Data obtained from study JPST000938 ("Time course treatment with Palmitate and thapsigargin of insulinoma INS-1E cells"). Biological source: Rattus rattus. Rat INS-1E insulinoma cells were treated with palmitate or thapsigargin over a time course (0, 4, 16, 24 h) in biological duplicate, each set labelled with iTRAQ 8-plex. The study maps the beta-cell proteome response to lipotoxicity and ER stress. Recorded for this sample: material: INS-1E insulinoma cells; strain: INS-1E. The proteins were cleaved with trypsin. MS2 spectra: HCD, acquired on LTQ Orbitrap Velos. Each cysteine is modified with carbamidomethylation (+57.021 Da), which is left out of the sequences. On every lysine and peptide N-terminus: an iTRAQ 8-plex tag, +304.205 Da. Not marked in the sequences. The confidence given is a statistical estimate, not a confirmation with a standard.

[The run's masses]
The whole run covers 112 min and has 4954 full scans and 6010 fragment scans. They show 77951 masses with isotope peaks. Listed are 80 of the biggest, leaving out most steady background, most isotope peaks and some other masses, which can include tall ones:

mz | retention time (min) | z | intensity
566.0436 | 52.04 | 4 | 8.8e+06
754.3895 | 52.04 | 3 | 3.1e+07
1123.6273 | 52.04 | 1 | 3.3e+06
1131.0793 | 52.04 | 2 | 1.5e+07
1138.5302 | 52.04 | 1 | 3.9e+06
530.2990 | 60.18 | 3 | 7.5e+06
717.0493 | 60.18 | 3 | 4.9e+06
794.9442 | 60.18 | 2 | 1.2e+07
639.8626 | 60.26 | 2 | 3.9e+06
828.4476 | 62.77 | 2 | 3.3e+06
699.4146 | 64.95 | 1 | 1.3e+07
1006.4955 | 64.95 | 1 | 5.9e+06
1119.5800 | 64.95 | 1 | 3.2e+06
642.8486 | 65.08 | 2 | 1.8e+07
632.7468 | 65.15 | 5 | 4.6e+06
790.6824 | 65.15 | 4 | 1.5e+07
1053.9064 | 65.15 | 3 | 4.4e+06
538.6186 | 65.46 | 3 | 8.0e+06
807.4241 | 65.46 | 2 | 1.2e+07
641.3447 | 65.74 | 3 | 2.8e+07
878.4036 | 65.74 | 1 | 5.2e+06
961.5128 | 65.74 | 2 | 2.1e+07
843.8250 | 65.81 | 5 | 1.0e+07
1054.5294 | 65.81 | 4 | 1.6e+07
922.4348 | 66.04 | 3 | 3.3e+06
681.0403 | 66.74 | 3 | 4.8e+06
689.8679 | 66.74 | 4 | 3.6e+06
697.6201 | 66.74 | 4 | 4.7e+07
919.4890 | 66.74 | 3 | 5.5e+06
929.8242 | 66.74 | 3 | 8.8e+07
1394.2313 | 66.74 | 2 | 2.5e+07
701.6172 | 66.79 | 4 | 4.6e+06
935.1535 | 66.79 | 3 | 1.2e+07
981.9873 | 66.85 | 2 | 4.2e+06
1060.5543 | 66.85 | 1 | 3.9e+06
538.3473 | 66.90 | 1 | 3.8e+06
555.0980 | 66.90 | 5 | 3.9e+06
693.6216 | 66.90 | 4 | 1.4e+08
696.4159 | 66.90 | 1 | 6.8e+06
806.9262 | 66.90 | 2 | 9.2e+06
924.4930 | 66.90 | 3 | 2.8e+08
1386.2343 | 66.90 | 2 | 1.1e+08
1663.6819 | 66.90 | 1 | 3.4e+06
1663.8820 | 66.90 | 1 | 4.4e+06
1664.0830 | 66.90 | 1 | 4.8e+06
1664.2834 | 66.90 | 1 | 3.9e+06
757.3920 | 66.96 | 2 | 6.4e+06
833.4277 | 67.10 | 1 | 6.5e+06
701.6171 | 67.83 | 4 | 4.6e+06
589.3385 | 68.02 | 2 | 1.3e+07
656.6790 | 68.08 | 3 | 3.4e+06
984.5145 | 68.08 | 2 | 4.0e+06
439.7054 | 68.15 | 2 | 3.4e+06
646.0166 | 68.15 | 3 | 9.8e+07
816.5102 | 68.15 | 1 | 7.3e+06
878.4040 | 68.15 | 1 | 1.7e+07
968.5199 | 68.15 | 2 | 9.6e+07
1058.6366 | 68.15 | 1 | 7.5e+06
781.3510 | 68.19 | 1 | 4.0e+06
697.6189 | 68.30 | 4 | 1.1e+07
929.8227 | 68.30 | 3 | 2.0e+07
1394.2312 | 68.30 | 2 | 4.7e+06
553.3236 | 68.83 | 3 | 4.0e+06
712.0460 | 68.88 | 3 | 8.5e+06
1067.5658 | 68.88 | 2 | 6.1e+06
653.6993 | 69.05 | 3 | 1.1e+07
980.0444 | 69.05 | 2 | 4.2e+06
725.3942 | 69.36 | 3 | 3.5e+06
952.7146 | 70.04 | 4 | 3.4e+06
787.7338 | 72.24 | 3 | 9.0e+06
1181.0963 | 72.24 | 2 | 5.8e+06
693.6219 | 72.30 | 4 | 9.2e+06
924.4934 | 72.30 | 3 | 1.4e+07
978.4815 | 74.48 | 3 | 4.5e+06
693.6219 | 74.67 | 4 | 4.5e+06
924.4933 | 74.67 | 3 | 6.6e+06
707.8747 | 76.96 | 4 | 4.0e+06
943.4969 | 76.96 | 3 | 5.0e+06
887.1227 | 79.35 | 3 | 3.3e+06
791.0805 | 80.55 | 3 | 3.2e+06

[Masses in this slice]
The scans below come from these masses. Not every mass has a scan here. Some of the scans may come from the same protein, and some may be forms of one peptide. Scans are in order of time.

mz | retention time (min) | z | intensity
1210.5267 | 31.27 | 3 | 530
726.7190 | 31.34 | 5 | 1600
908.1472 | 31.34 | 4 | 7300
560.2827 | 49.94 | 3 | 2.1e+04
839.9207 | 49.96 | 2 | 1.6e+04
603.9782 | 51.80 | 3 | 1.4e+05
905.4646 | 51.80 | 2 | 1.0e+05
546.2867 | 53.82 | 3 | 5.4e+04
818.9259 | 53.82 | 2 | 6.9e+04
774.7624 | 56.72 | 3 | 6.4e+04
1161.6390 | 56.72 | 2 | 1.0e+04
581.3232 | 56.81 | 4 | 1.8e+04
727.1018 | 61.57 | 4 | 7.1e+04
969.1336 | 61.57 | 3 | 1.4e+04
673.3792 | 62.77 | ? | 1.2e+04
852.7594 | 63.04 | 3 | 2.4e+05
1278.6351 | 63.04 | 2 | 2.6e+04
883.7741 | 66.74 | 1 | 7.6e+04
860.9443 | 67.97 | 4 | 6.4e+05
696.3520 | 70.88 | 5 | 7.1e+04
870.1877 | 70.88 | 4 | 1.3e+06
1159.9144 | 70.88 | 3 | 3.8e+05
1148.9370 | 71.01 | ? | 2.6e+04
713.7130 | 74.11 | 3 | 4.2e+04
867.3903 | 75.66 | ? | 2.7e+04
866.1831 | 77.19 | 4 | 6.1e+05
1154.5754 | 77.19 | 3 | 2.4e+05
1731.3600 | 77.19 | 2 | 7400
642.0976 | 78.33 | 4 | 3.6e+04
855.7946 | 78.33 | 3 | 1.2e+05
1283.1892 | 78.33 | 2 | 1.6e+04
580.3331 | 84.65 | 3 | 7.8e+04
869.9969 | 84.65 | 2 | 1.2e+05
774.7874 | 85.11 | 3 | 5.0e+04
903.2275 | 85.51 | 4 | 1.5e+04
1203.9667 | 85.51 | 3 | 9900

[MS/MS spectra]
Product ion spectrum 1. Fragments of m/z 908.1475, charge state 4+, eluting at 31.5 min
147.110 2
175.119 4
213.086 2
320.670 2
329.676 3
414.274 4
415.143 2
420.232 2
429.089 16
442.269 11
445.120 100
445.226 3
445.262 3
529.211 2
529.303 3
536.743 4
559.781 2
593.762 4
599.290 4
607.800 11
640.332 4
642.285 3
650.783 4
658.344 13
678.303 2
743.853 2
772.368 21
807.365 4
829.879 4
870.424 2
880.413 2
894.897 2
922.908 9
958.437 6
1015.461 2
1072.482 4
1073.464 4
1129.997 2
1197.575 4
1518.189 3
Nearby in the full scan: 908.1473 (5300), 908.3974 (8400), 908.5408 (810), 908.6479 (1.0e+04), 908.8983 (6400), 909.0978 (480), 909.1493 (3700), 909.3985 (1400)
Rank 1: HSEPDSDNNADNNAGEDGGSQPPALCSEERR [confident, 99%]
Peaks accounted for:
y1	175.119
int(PD)	213.086
b3-H2O 2+	320.670
b3 2+	329.676
a1	414.274
int(PDSD)	415.143
b1	442.269
b2	529.303
b7 2+	536.743
b8 2+	593.762
y10-NH3 2+	599.290
y10 2+	607.800
b3-H2O	640.332
b9-NH3 2+	642.285
b9 2+	650.783
b3	658.344
y13 2+	743.853
y14 2+	772.368
y15 2+	829.879
b5	870.424
y17 2+	922.908
y18 2+	958.437
y19 2+	1015.461
b7	1072.482
y21 2+	1129.997
y10-NH3	1197.575

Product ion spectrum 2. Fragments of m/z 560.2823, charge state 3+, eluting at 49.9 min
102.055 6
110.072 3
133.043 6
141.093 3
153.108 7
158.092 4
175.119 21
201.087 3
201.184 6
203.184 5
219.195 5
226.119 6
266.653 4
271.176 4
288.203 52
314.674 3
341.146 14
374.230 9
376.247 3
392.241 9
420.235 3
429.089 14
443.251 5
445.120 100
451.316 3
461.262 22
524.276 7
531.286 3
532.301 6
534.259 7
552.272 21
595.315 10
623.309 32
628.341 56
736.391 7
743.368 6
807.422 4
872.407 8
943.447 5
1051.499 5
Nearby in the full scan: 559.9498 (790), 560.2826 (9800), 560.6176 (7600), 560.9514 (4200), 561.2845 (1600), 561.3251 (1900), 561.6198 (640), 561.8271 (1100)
Rank 1: SCALAEDPQDLR [confident, 99%]
Peaks accounted for:
Imm-E	102.055
Imm-C(cam)	133.043
y1-NH3	158.092
y1	175.119
int(AE)	201.087
int(PQ)	226.119
y2-NH3	271.176
y2	288.203
y5 2+	314.674
int(DPQ)	341.146
b1	392.241
a2	524.276
y4	531.286
b2-H2O	534.259
b2	552.272
a3	595.315
b3	623.309
y5	628.341
b4	736.391
y6	743.368
b5	807.422
y7	872.407
y8	943.447
b7	1051.499

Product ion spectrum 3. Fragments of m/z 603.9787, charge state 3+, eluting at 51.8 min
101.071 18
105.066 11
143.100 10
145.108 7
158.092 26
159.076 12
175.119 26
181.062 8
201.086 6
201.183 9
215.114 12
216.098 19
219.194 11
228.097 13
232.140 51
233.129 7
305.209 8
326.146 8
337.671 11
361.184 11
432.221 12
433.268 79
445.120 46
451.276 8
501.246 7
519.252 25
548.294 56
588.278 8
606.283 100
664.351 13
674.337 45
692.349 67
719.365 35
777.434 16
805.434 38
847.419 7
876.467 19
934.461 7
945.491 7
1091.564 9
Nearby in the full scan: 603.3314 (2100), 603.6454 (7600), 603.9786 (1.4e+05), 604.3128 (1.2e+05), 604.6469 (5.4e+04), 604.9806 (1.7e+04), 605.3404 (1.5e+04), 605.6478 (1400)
Rank 1: QN(+0.98)GSLASQISSAEGR [confident, 99%]
Peaks accounted for:
Imm-Q	101.071
y1-NH3	158.092
int(AS)	159.076
y1	175.119
int(AE)	201.086
y2-NH3	215.114
int(SQ)	216.098
y2	232.140
cleaved tag	305.209
y3	361.184
y4	432.221
b1	433.268
y5-H2O	501.246
y5	519.252
b2	548.294
y6	606.283
a4	664.351
b4-H2O	674.337
b4	692.349
y7	719.365
a5	777.434
b5	805.434
y8	847.419
b6	876.467
y9	934.461
b7-H2O	945.491
b8	1091.564

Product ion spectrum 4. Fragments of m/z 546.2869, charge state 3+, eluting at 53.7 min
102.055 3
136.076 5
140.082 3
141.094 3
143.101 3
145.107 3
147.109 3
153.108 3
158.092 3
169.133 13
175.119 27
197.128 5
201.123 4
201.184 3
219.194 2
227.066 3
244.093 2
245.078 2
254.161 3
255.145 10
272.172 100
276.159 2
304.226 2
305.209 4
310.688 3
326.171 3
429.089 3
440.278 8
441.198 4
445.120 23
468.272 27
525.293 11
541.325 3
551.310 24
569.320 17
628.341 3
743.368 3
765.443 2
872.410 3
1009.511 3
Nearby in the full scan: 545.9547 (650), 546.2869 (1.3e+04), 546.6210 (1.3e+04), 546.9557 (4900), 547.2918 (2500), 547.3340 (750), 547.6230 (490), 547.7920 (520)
Rank 1: YTPVEDLQDPR [confident, 99%]
Peaks accounted for:
Imm-E	102.055
Imm-Y	136.076
y1-NH3	158.092
int(PV-CO)	169.133
y1	175.119
int(PV)	197.128
int(ED-H2O)	227.066
int(QD)	244.093
int(ED)	245.078
y2-H2O	254.161
y2-NH3	255.145
y2	272.172
cleaved tag	305.209
int(PVE)	326.171
a1	440.278
int(PVED)	441.198
b1	468.272
a2	541.325
b2-H2O	551.310
b2	569.320
y5	628.341
y6	743.368
b4	765.443
y7	872.410
b6	1009.511

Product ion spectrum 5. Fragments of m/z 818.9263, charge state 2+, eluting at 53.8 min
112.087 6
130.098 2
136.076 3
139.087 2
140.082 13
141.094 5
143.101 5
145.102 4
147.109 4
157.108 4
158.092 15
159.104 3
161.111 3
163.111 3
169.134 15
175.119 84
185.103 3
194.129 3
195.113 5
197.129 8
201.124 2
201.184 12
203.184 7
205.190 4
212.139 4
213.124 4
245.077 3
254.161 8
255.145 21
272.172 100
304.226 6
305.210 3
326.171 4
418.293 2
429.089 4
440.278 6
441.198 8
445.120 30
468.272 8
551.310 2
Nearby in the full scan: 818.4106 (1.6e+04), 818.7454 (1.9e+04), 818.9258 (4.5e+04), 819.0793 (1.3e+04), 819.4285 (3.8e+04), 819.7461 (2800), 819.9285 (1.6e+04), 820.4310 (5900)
The same neutral mass as scan 4, in a different charge state and at about the same time. Shared peaks include that scan's b1, y1 and y2.
Rank 1: YTPVEDLQDPR [probable, 90%]
Peaks accounted for:
Imm-R-NH3	112.087
Imm-Y	136.076
y1-H2O	157.108
y1-NH3	158.092
int(PV-CO)	169.134
y1	175.119
int(PV)	197.129
int(ED)	245.077
y2-H2O	254.161
y2-NH3	255.145
y2	272.172
cleaved tag	305.210
int(PVE)	326.171
a1	440.278
int(PVED)	441.198
b1	468.272
b2-H2O	551.310

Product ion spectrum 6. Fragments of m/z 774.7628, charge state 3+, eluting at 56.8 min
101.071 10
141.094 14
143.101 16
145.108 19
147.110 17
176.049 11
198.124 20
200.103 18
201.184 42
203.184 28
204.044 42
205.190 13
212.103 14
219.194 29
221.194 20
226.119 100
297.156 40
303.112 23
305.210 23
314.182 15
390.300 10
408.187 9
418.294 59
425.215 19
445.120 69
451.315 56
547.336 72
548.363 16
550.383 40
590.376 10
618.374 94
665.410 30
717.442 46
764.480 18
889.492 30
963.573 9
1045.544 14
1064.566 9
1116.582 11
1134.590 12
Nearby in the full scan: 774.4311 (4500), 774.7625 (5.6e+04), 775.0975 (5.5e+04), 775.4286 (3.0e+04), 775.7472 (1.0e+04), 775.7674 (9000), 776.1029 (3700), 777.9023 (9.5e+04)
Rank 1: IEAVGDSSAPQAQVDVK [confident, 99%]
Peaks accounted for:
Imm-Q	101.071
int(PQ-CO)	198.124
int(QA)	200.103
int(PQ)	226.119
int(APQ)	297.156
cleaved tag	305.210
a1	390.300
b1	418.294
int(PQAQ)	425.215
y1	451.315
b2	547.336
y2	550.383
a3	590.376
b3	618.374
y3	665.410
b4	717.442
y4	764.480
b6	889.492
y6	963.573
b8-H2O	1045.544
b9-H2O	1116.582
b9	1134.590

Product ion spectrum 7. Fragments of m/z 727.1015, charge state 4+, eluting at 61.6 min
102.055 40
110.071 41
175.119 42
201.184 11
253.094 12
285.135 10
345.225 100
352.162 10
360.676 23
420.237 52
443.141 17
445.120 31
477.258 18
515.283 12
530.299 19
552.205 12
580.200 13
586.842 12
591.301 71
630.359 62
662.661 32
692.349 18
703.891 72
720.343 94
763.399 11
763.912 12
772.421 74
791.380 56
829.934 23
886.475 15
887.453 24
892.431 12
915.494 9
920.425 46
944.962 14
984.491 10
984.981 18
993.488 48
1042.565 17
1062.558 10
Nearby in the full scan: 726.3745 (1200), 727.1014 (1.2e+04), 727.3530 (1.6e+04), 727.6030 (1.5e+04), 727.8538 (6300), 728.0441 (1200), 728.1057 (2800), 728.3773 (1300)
Rank 1: DGNEAEPDDDHFSIGVSSRLDGLR [confident, 99%]
Peaks accounted for:
Imm-E	102.055
Imm-H	110.071
y1	175.119
int(DH)	253.094
int(HF)	285.135
y3	345.225
b1	420.237
int(PDDD)	443.141
b2	477.258
y14 3+	515.283
y10 2+	530.299
int(PDDDH)	580.200
y11 2+	586.842
b3	591.301
y12 2+	630.359
y18 3+	662.661
a4	692.349
y13 2+	703.891
b4	720.343
a5	763.399
y14-NH3 2+	763.912
y14 2+	772.421
b5	791.380
y15 2+	829.934
y8-NH3	886.475
y16 2+	887.453
a6	892.431
b6	920.425
y17 2+	944.962
y18-H2O 2+	984.491
y18-NH3 2+	984.981
y18 2+	993.488
y10-NH3	1042.565

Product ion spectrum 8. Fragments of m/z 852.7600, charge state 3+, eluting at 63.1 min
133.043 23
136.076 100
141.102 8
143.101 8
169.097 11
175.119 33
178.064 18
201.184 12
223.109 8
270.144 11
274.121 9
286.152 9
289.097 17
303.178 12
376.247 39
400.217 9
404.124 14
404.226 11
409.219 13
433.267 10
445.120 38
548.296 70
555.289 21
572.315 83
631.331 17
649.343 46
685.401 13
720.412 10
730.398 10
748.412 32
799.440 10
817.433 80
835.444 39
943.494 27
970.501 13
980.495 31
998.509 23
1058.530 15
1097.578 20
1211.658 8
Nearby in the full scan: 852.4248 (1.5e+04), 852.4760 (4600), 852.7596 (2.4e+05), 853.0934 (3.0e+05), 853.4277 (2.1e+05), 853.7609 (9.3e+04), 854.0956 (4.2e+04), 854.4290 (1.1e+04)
Rank 1: AGDTVSYVICQDGSNLPATQR [confident, 99%]
Peaks accounted for:
Imm-C(cam)	133.043
Imm-Y	136.076
int(PA-CO)	141.102
int(PA)	169.097
y1	175.119
int(PAT)	270.144
int(IC)	274.121
y2-NH3	286.152
int(CQ)	289.097
y2	303.178
b1	376.247
y7 2+	400.217
int(CQD)	404.124
y3	404.226
b2	433.267
b3	548.296
y5-NH3	555.289
y5	572.315
b4-H2O	631.331
b4	649.343
y6	685.401
a5	720.412
b5-H2O	730.398
b5	748.412
y7	799.440
b6-H2O	817.433
b6	835.444
y9	943.494
a7	970.501
b7-H2O	980.495
b7	998.509
y10	1058.530
b8	1097.578

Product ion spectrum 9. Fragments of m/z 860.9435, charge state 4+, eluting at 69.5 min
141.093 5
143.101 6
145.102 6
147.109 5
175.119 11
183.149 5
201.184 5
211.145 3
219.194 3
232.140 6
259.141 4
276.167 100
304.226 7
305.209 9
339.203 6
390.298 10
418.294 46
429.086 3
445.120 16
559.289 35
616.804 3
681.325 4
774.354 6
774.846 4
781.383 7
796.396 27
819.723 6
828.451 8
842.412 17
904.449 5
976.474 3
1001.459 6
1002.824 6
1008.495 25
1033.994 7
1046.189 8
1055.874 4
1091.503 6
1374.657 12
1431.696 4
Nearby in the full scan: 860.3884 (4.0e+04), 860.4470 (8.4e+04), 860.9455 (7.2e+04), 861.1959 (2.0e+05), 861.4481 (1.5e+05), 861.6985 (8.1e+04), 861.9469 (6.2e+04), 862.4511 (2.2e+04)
Rank 1: LPLQLDDAIRPEVEGEEDGRATVNQDTR [probable, 90%]
Peaks accounted for:
y1	175.119
int(PL-CO)	183.149
int(PL)	211.145
y2-NH3	259.141
y2	276.167
cleaved tag	305.209
int(PLQ)	339.203
a1	390.298
b1	418.294
y10 2+	559.289
y11 2+	616.804
y12 2+	681.325
y14 2+	774.354
y14 2+ 13C	774.846
y21 3+	781.383
y22 3+	819.723
y8	904.449
y18 2+	1001.459
y27 3+	1008.495
b26 3+	1055.874

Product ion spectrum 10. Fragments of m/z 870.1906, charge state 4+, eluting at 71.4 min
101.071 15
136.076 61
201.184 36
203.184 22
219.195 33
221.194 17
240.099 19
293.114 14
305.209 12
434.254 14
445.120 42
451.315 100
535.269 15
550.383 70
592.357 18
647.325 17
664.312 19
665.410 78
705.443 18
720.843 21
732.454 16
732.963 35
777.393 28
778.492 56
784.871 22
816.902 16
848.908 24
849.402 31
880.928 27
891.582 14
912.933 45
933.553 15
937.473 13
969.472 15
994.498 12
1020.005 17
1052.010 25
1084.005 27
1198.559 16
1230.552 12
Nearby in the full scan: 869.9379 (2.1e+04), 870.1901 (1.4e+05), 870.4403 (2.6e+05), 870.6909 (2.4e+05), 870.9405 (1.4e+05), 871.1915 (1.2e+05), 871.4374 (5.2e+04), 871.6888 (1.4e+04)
Rank 1: EM(+15.99)AEIRDQM(+15.99)QQQLNDYEQLLDVK [confident, 99%]
Peaks accounted for:
Imm-Q	101.071
Imm-Y	136.076
int(YE)	293.114
cleaved tag	305.209
b1	434.254
y1	451.315
y2	550.383
b8 2+	647.325
y3	665.410
b9 2+	720.843
y4	778.492
b10 2+	784.871
b11 2+	848.908
b11 2+ 13C	849.402
y5	891.582
b12 2+	912.933
b13 2+	969.472
b15 2+	1084.005

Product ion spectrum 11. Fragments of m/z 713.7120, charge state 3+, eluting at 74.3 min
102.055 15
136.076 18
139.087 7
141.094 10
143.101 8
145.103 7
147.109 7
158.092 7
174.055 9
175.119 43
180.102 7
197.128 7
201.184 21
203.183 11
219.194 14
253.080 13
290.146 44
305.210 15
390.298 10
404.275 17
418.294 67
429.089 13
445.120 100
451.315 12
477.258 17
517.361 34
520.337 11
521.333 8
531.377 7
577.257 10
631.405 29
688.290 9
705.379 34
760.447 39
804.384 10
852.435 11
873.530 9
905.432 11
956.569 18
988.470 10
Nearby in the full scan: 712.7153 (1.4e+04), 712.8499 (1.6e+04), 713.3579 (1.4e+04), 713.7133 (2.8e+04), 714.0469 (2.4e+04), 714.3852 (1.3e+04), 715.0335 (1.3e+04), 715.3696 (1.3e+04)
Rank 1: IVNELTLM(+15.99)TVQTADDR [confident, 99%]
Peaks accounted for:
Imm-E	102.055
y1-NH3	158.092
y1	175.119
y2	290.146
cleaved tag	305.210
a1	390.298
b1	418.294
b2	517.361
y5	577.257
b3	631.405
y6-NH3	688.290
b4	760.447
y7	804.384
b5	873.530
y8	905.432
b6-H2O	956.569
y9-CH4SO	988.470

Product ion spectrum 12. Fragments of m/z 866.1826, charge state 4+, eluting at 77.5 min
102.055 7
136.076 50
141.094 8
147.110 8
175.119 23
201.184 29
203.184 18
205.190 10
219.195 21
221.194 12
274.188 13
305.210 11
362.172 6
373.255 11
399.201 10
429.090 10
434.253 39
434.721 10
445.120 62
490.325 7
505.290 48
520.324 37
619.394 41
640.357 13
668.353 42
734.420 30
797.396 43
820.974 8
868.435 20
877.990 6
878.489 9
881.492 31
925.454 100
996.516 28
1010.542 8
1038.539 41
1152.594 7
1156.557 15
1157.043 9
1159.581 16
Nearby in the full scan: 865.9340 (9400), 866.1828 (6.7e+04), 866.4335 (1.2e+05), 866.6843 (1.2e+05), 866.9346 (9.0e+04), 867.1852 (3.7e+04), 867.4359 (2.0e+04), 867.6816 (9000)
Rank 1: EAYEAGLIGKNACDSDYDFDVFVVR [confident, 99%]
Peaks accounted for:
Imm-E	102.055
Imm-Y	136.076
y1	175.119
y2	274.188
cleaved tag	305.210
int(FDV)	362.172
y3	373.255
b1	434.253
int(GK)	490.325
b2	505.290
y4	520.324
y5	619.394
a3	640.357
b3	668.353
y6	734.420
b4	797.396
b10 2+	820.974
b5	868.435
b11 2+	877.990
b11 2+ 13C	878.489
y7	881.492
b6	925.454
y8	996.516
a7	1010.542
b7	1038.539
y9	1159.581

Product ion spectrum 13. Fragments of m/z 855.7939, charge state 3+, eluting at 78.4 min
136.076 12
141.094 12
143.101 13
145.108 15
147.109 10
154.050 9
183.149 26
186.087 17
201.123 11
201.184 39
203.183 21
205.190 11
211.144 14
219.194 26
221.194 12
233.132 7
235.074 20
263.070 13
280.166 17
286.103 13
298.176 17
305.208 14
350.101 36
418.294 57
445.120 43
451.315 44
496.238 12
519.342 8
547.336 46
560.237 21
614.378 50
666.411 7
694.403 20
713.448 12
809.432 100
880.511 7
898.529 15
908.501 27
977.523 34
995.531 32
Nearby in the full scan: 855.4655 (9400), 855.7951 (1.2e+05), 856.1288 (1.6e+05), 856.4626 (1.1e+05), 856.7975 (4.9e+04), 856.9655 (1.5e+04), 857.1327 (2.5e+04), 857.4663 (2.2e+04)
Rank 1: LEFDVSPLSM(+15.99)DIGQVYK [confident, 99%]
Peaks accounted for:
Imm-Y	136.076
int(PL-CO)	183.149
int(GQ)	186.087
int(LS)	201.123
int(PL)	211.144
int(SM(+15.99))	235.074
int(M(+15.99)D)	263.070
int(SPL-H2O)	280.166
int(SPL)	298.176
cleaved tag	305.208
int(SM(+15.99)D)	350.101
b1	418.294
y1	451.315
a2	519.342
b2	547.336
int(PLSM(+15.99)D)	560.237
y2	614.378
a3	666.411
b3	694.403
y3	713.448
b4	809.432
a5	880.511
y5	898.529
b5	908.501
b6-H2O	977.523
b6	995.531

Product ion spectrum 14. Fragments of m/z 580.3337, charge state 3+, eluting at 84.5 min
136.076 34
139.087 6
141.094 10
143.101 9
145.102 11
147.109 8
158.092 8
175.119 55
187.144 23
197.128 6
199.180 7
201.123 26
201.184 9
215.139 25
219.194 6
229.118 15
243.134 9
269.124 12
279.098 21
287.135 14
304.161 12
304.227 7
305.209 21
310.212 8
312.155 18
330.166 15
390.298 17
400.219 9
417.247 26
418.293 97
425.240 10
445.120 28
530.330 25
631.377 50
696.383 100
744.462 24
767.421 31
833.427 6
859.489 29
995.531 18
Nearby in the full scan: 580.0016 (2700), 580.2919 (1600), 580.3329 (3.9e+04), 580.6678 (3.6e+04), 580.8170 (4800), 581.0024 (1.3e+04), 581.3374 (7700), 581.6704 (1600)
Rank 1: IYDALDITLIER [confident, 99%]
Peaks accounted for:
Imm-Y	136.076
y1-NH3	158.092
y1	175.119
int(IT-CO)	187.144
int(IT-H2O)	197.128
int(LD-CO)	201.123
int(IT)	215.139
int(LD)	229.118
int(IE)	243.134
int(YD)	279.098
y2-NH3	287.135
y2	304.161
cleaved tag	305.209
int(DIT-H2O)	312.155
int(DIT)	330.166
a1	390.298
y3-NH3	400.219
y3	417.247
b1	418.293
y4	530.330
y5	631.377
b3	696.383
y6	744.462
b4	767.421
y7	859.489
b6	995.531

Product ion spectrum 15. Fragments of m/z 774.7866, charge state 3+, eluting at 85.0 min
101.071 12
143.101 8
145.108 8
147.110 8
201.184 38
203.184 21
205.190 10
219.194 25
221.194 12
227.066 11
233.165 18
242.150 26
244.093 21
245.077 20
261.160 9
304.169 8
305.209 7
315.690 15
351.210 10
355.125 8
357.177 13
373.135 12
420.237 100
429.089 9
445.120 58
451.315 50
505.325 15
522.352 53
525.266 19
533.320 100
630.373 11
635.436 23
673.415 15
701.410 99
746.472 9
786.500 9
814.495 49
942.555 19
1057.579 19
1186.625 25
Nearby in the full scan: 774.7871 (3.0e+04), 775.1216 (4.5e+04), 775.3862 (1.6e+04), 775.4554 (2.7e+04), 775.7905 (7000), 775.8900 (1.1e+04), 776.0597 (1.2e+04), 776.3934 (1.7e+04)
Rank 1: DLPALQDELFLQLAK [confident, 99%]
Peaks accounted for:
Imm-Q	101.071
int(DE-H2O)	227.066
int(LF-CO)	233.165
int(LQ)	242.150
int(QD)	244.093
int(DE)	245.077
int(LF)	261.160
cleaved tag	305.209
int(QDE-H2O)	355.125
int(LQD)	357.177
int(QDE)	373.135
b1	420.237
y1	451.315
a2	505.325
y2	522.352
int(PALQD)	525.266
b2	533.320
b3	630.373
y3	635.436
a4	673.415
b4	701.410
y4-NH3	746.472
a5	786.500
b5	814.495
b6	942.555
b7	1057.579
b8	1186.625

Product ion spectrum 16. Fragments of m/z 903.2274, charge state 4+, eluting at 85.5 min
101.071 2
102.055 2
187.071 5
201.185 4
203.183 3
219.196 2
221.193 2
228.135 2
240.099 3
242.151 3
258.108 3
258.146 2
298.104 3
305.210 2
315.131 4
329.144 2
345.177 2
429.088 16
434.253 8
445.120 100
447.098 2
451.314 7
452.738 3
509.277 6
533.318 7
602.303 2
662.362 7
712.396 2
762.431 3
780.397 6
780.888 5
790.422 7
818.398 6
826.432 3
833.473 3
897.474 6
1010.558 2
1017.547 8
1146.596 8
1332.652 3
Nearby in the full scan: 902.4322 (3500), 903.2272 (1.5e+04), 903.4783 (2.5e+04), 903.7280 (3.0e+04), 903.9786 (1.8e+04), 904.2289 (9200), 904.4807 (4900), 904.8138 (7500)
Rank 1: EVEQNLEGEQVAALSSGLIQEALANNM(+15.99)K [probable, 90%]
Peaks accounted for:
Imm-Q	101.071
Imm-E	102.055
int(VAA)	242.151
int(SGL)	258.146
cleaved tag	305.210
int(GEQ)	315.131
int(QEA)	329.144
int(LSSG)	345.177
b1	434.253
y1	451.314
b2	533.318
b3	662.362
y3	712.396
a4	762.431
b4	790.422
y4	826.432
y5-CH4SO	833.473
y5	897.474
y6	1010.558
b6	1017.547
b7	1146.596
b9	1332.652

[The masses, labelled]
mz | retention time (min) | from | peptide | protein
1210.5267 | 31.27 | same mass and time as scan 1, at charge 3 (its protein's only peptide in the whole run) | HSEPDSDNNADNNAGEDGGSQPPALCSEERR | Iqce (rests on one peptide)
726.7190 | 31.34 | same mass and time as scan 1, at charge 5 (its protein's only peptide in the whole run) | HSEPDSDNNADNNAGEDGGSQPPALCSEERR | Iqce (rests on one peptide)
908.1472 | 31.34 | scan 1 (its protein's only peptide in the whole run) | HSEPDSDNNADNNAGEDGGSQPPALCSEERR | Iqce (rests on one peptide)
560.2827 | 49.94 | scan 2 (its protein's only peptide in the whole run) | SCALAEDPQDLR | Ccar1 (rests on one peptide)
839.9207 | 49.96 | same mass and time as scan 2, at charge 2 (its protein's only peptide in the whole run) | SCALAEDPQDLR | Ccar1 (rests on one peptide)
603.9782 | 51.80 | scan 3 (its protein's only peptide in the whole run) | QN(+0.98)GSLASQISSAEGR | Pja1 (rests on one peptide)
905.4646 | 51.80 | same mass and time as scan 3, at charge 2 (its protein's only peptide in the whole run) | QN(+0.98)GSLASQISSAEGR | Pja1 (rests on one peptide)
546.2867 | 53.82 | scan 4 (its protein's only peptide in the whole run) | YTPVEDLQDPR | Setd1a (rests on one peptide)
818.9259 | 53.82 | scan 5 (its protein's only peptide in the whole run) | YTPVEDLQDPR | Setd1a (rests on one peptide)
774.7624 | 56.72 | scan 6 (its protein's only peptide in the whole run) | IEAVGDSSAPQAQVDVK | Rpap3 (rests on one peptide)
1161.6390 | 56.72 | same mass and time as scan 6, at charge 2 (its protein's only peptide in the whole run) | IEAVGDSSAPQAQVDVK | Rpap3 (rests on one peptide)
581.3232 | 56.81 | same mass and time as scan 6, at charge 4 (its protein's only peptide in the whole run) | IEAVGDSSAPQAQVDVK | Rpap3 (rests on one peptide)
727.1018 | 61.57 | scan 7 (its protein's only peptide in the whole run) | DGNEAEPDDDHFSIGVSSRLDGLR | Tarbp2 (rests on one peptide)
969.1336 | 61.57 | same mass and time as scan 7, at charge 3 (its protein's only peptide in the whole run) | DGNEAEPDDDHFSIGVSSRLDGLR | Tarbp2 (rests on one peptide)
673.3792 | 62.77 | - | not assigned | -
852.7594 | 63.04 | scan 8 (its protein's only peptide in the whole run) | AGDTVSYVICQDGSNLPATQR | Pola1 (rests on one peptide)
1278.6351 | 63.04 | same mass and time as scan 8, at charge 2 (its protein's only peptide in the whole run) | AGDTVSYVICQDGSNLPATQR | Pola1 (rests on one peptide)
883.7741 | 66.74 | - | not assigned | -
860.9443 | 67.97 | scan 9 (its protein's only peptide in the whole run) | LPLQLDDAIRPEVEGEEDGRATVNQDTR | Dars1 (rests on one peptide)
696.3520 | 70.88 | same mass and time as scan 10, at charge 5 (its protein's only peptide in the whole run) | EM(+15.99)AEIRDQM(+15.99)QQQLNDYEQLLDVK | Lmnb1 (rests on one peptide)
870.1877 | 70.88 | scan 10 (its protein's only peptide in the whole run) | EM(+15.99)AEIRDQM(+15.99)QQQLNDYEQLLDVK | Lmnb1 (rests on one peptide)
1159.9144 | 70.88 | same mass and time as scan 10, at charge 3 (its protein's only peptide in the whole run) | EM(+15.99)AEIRDQM(+15.99)QQQLNDYEQLLDVK | Lmnb1 (rests on one peptide)
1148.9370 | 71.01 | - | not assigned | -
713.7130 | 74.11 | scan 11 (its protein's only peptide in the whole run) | IVNELTLM(+15.99)TVQTADDR | Inpp5b (rests on one peptide)
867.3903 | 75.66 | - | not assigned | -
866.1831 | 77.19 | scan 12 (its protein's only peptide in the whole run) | EAYEAGLIGKNACDSDYDFDVFVVR | Ndufv1 (rests on one peptide)
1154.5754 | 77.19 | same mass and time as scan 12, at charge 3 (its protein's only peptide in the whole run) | EAYEAGLIGKNACDSDYDFDVFVVR | Ndufv1 (rests on one peptide)
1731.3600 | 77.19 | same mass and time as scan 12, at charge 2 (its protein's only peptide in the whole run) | EAYEAGLIGKNACDSDYDFDVFVVR | Ndufv1 (rests on one peptide)
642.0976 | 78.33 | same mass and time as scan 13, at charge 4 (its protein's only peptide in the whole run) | LEFDVSPLSM(+15.99)DIGQVYK | Aasdhppt (rests on one peptide)
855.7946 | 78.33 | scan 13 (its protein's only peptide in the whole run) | LEFDVSPLSM(+15.99)DIGQVYK | Aasdhppt (rests on one peptide)
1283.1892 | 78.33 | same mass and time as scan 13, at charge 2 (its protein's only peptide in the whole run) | LEFDVSPLSM(+15.99)DIGQVYK | Aasdhppt (rests on one peptide)
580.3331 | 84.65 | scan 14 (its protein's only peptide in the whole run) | IYDALDITLIER | Rars1 (rests on one peptide)
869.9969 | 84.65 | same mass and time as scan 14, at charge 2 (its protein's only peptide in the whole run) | IYDALDITLIER | Rars1 (rests on one peptide)
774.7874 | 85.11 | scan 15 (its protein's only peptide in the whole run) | DLPALQDELFLQLAK | Plekhh3 (rests on one peptide)
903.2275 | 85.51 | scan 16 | EVEQNLEGEQVAALSSGLIQEALANNM(+15.99)K | Macf1
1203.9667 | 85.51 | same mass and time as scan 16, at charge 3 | EVEQNLEGEQVAALSSGLIQEALANNM(+15.99)K | Macf1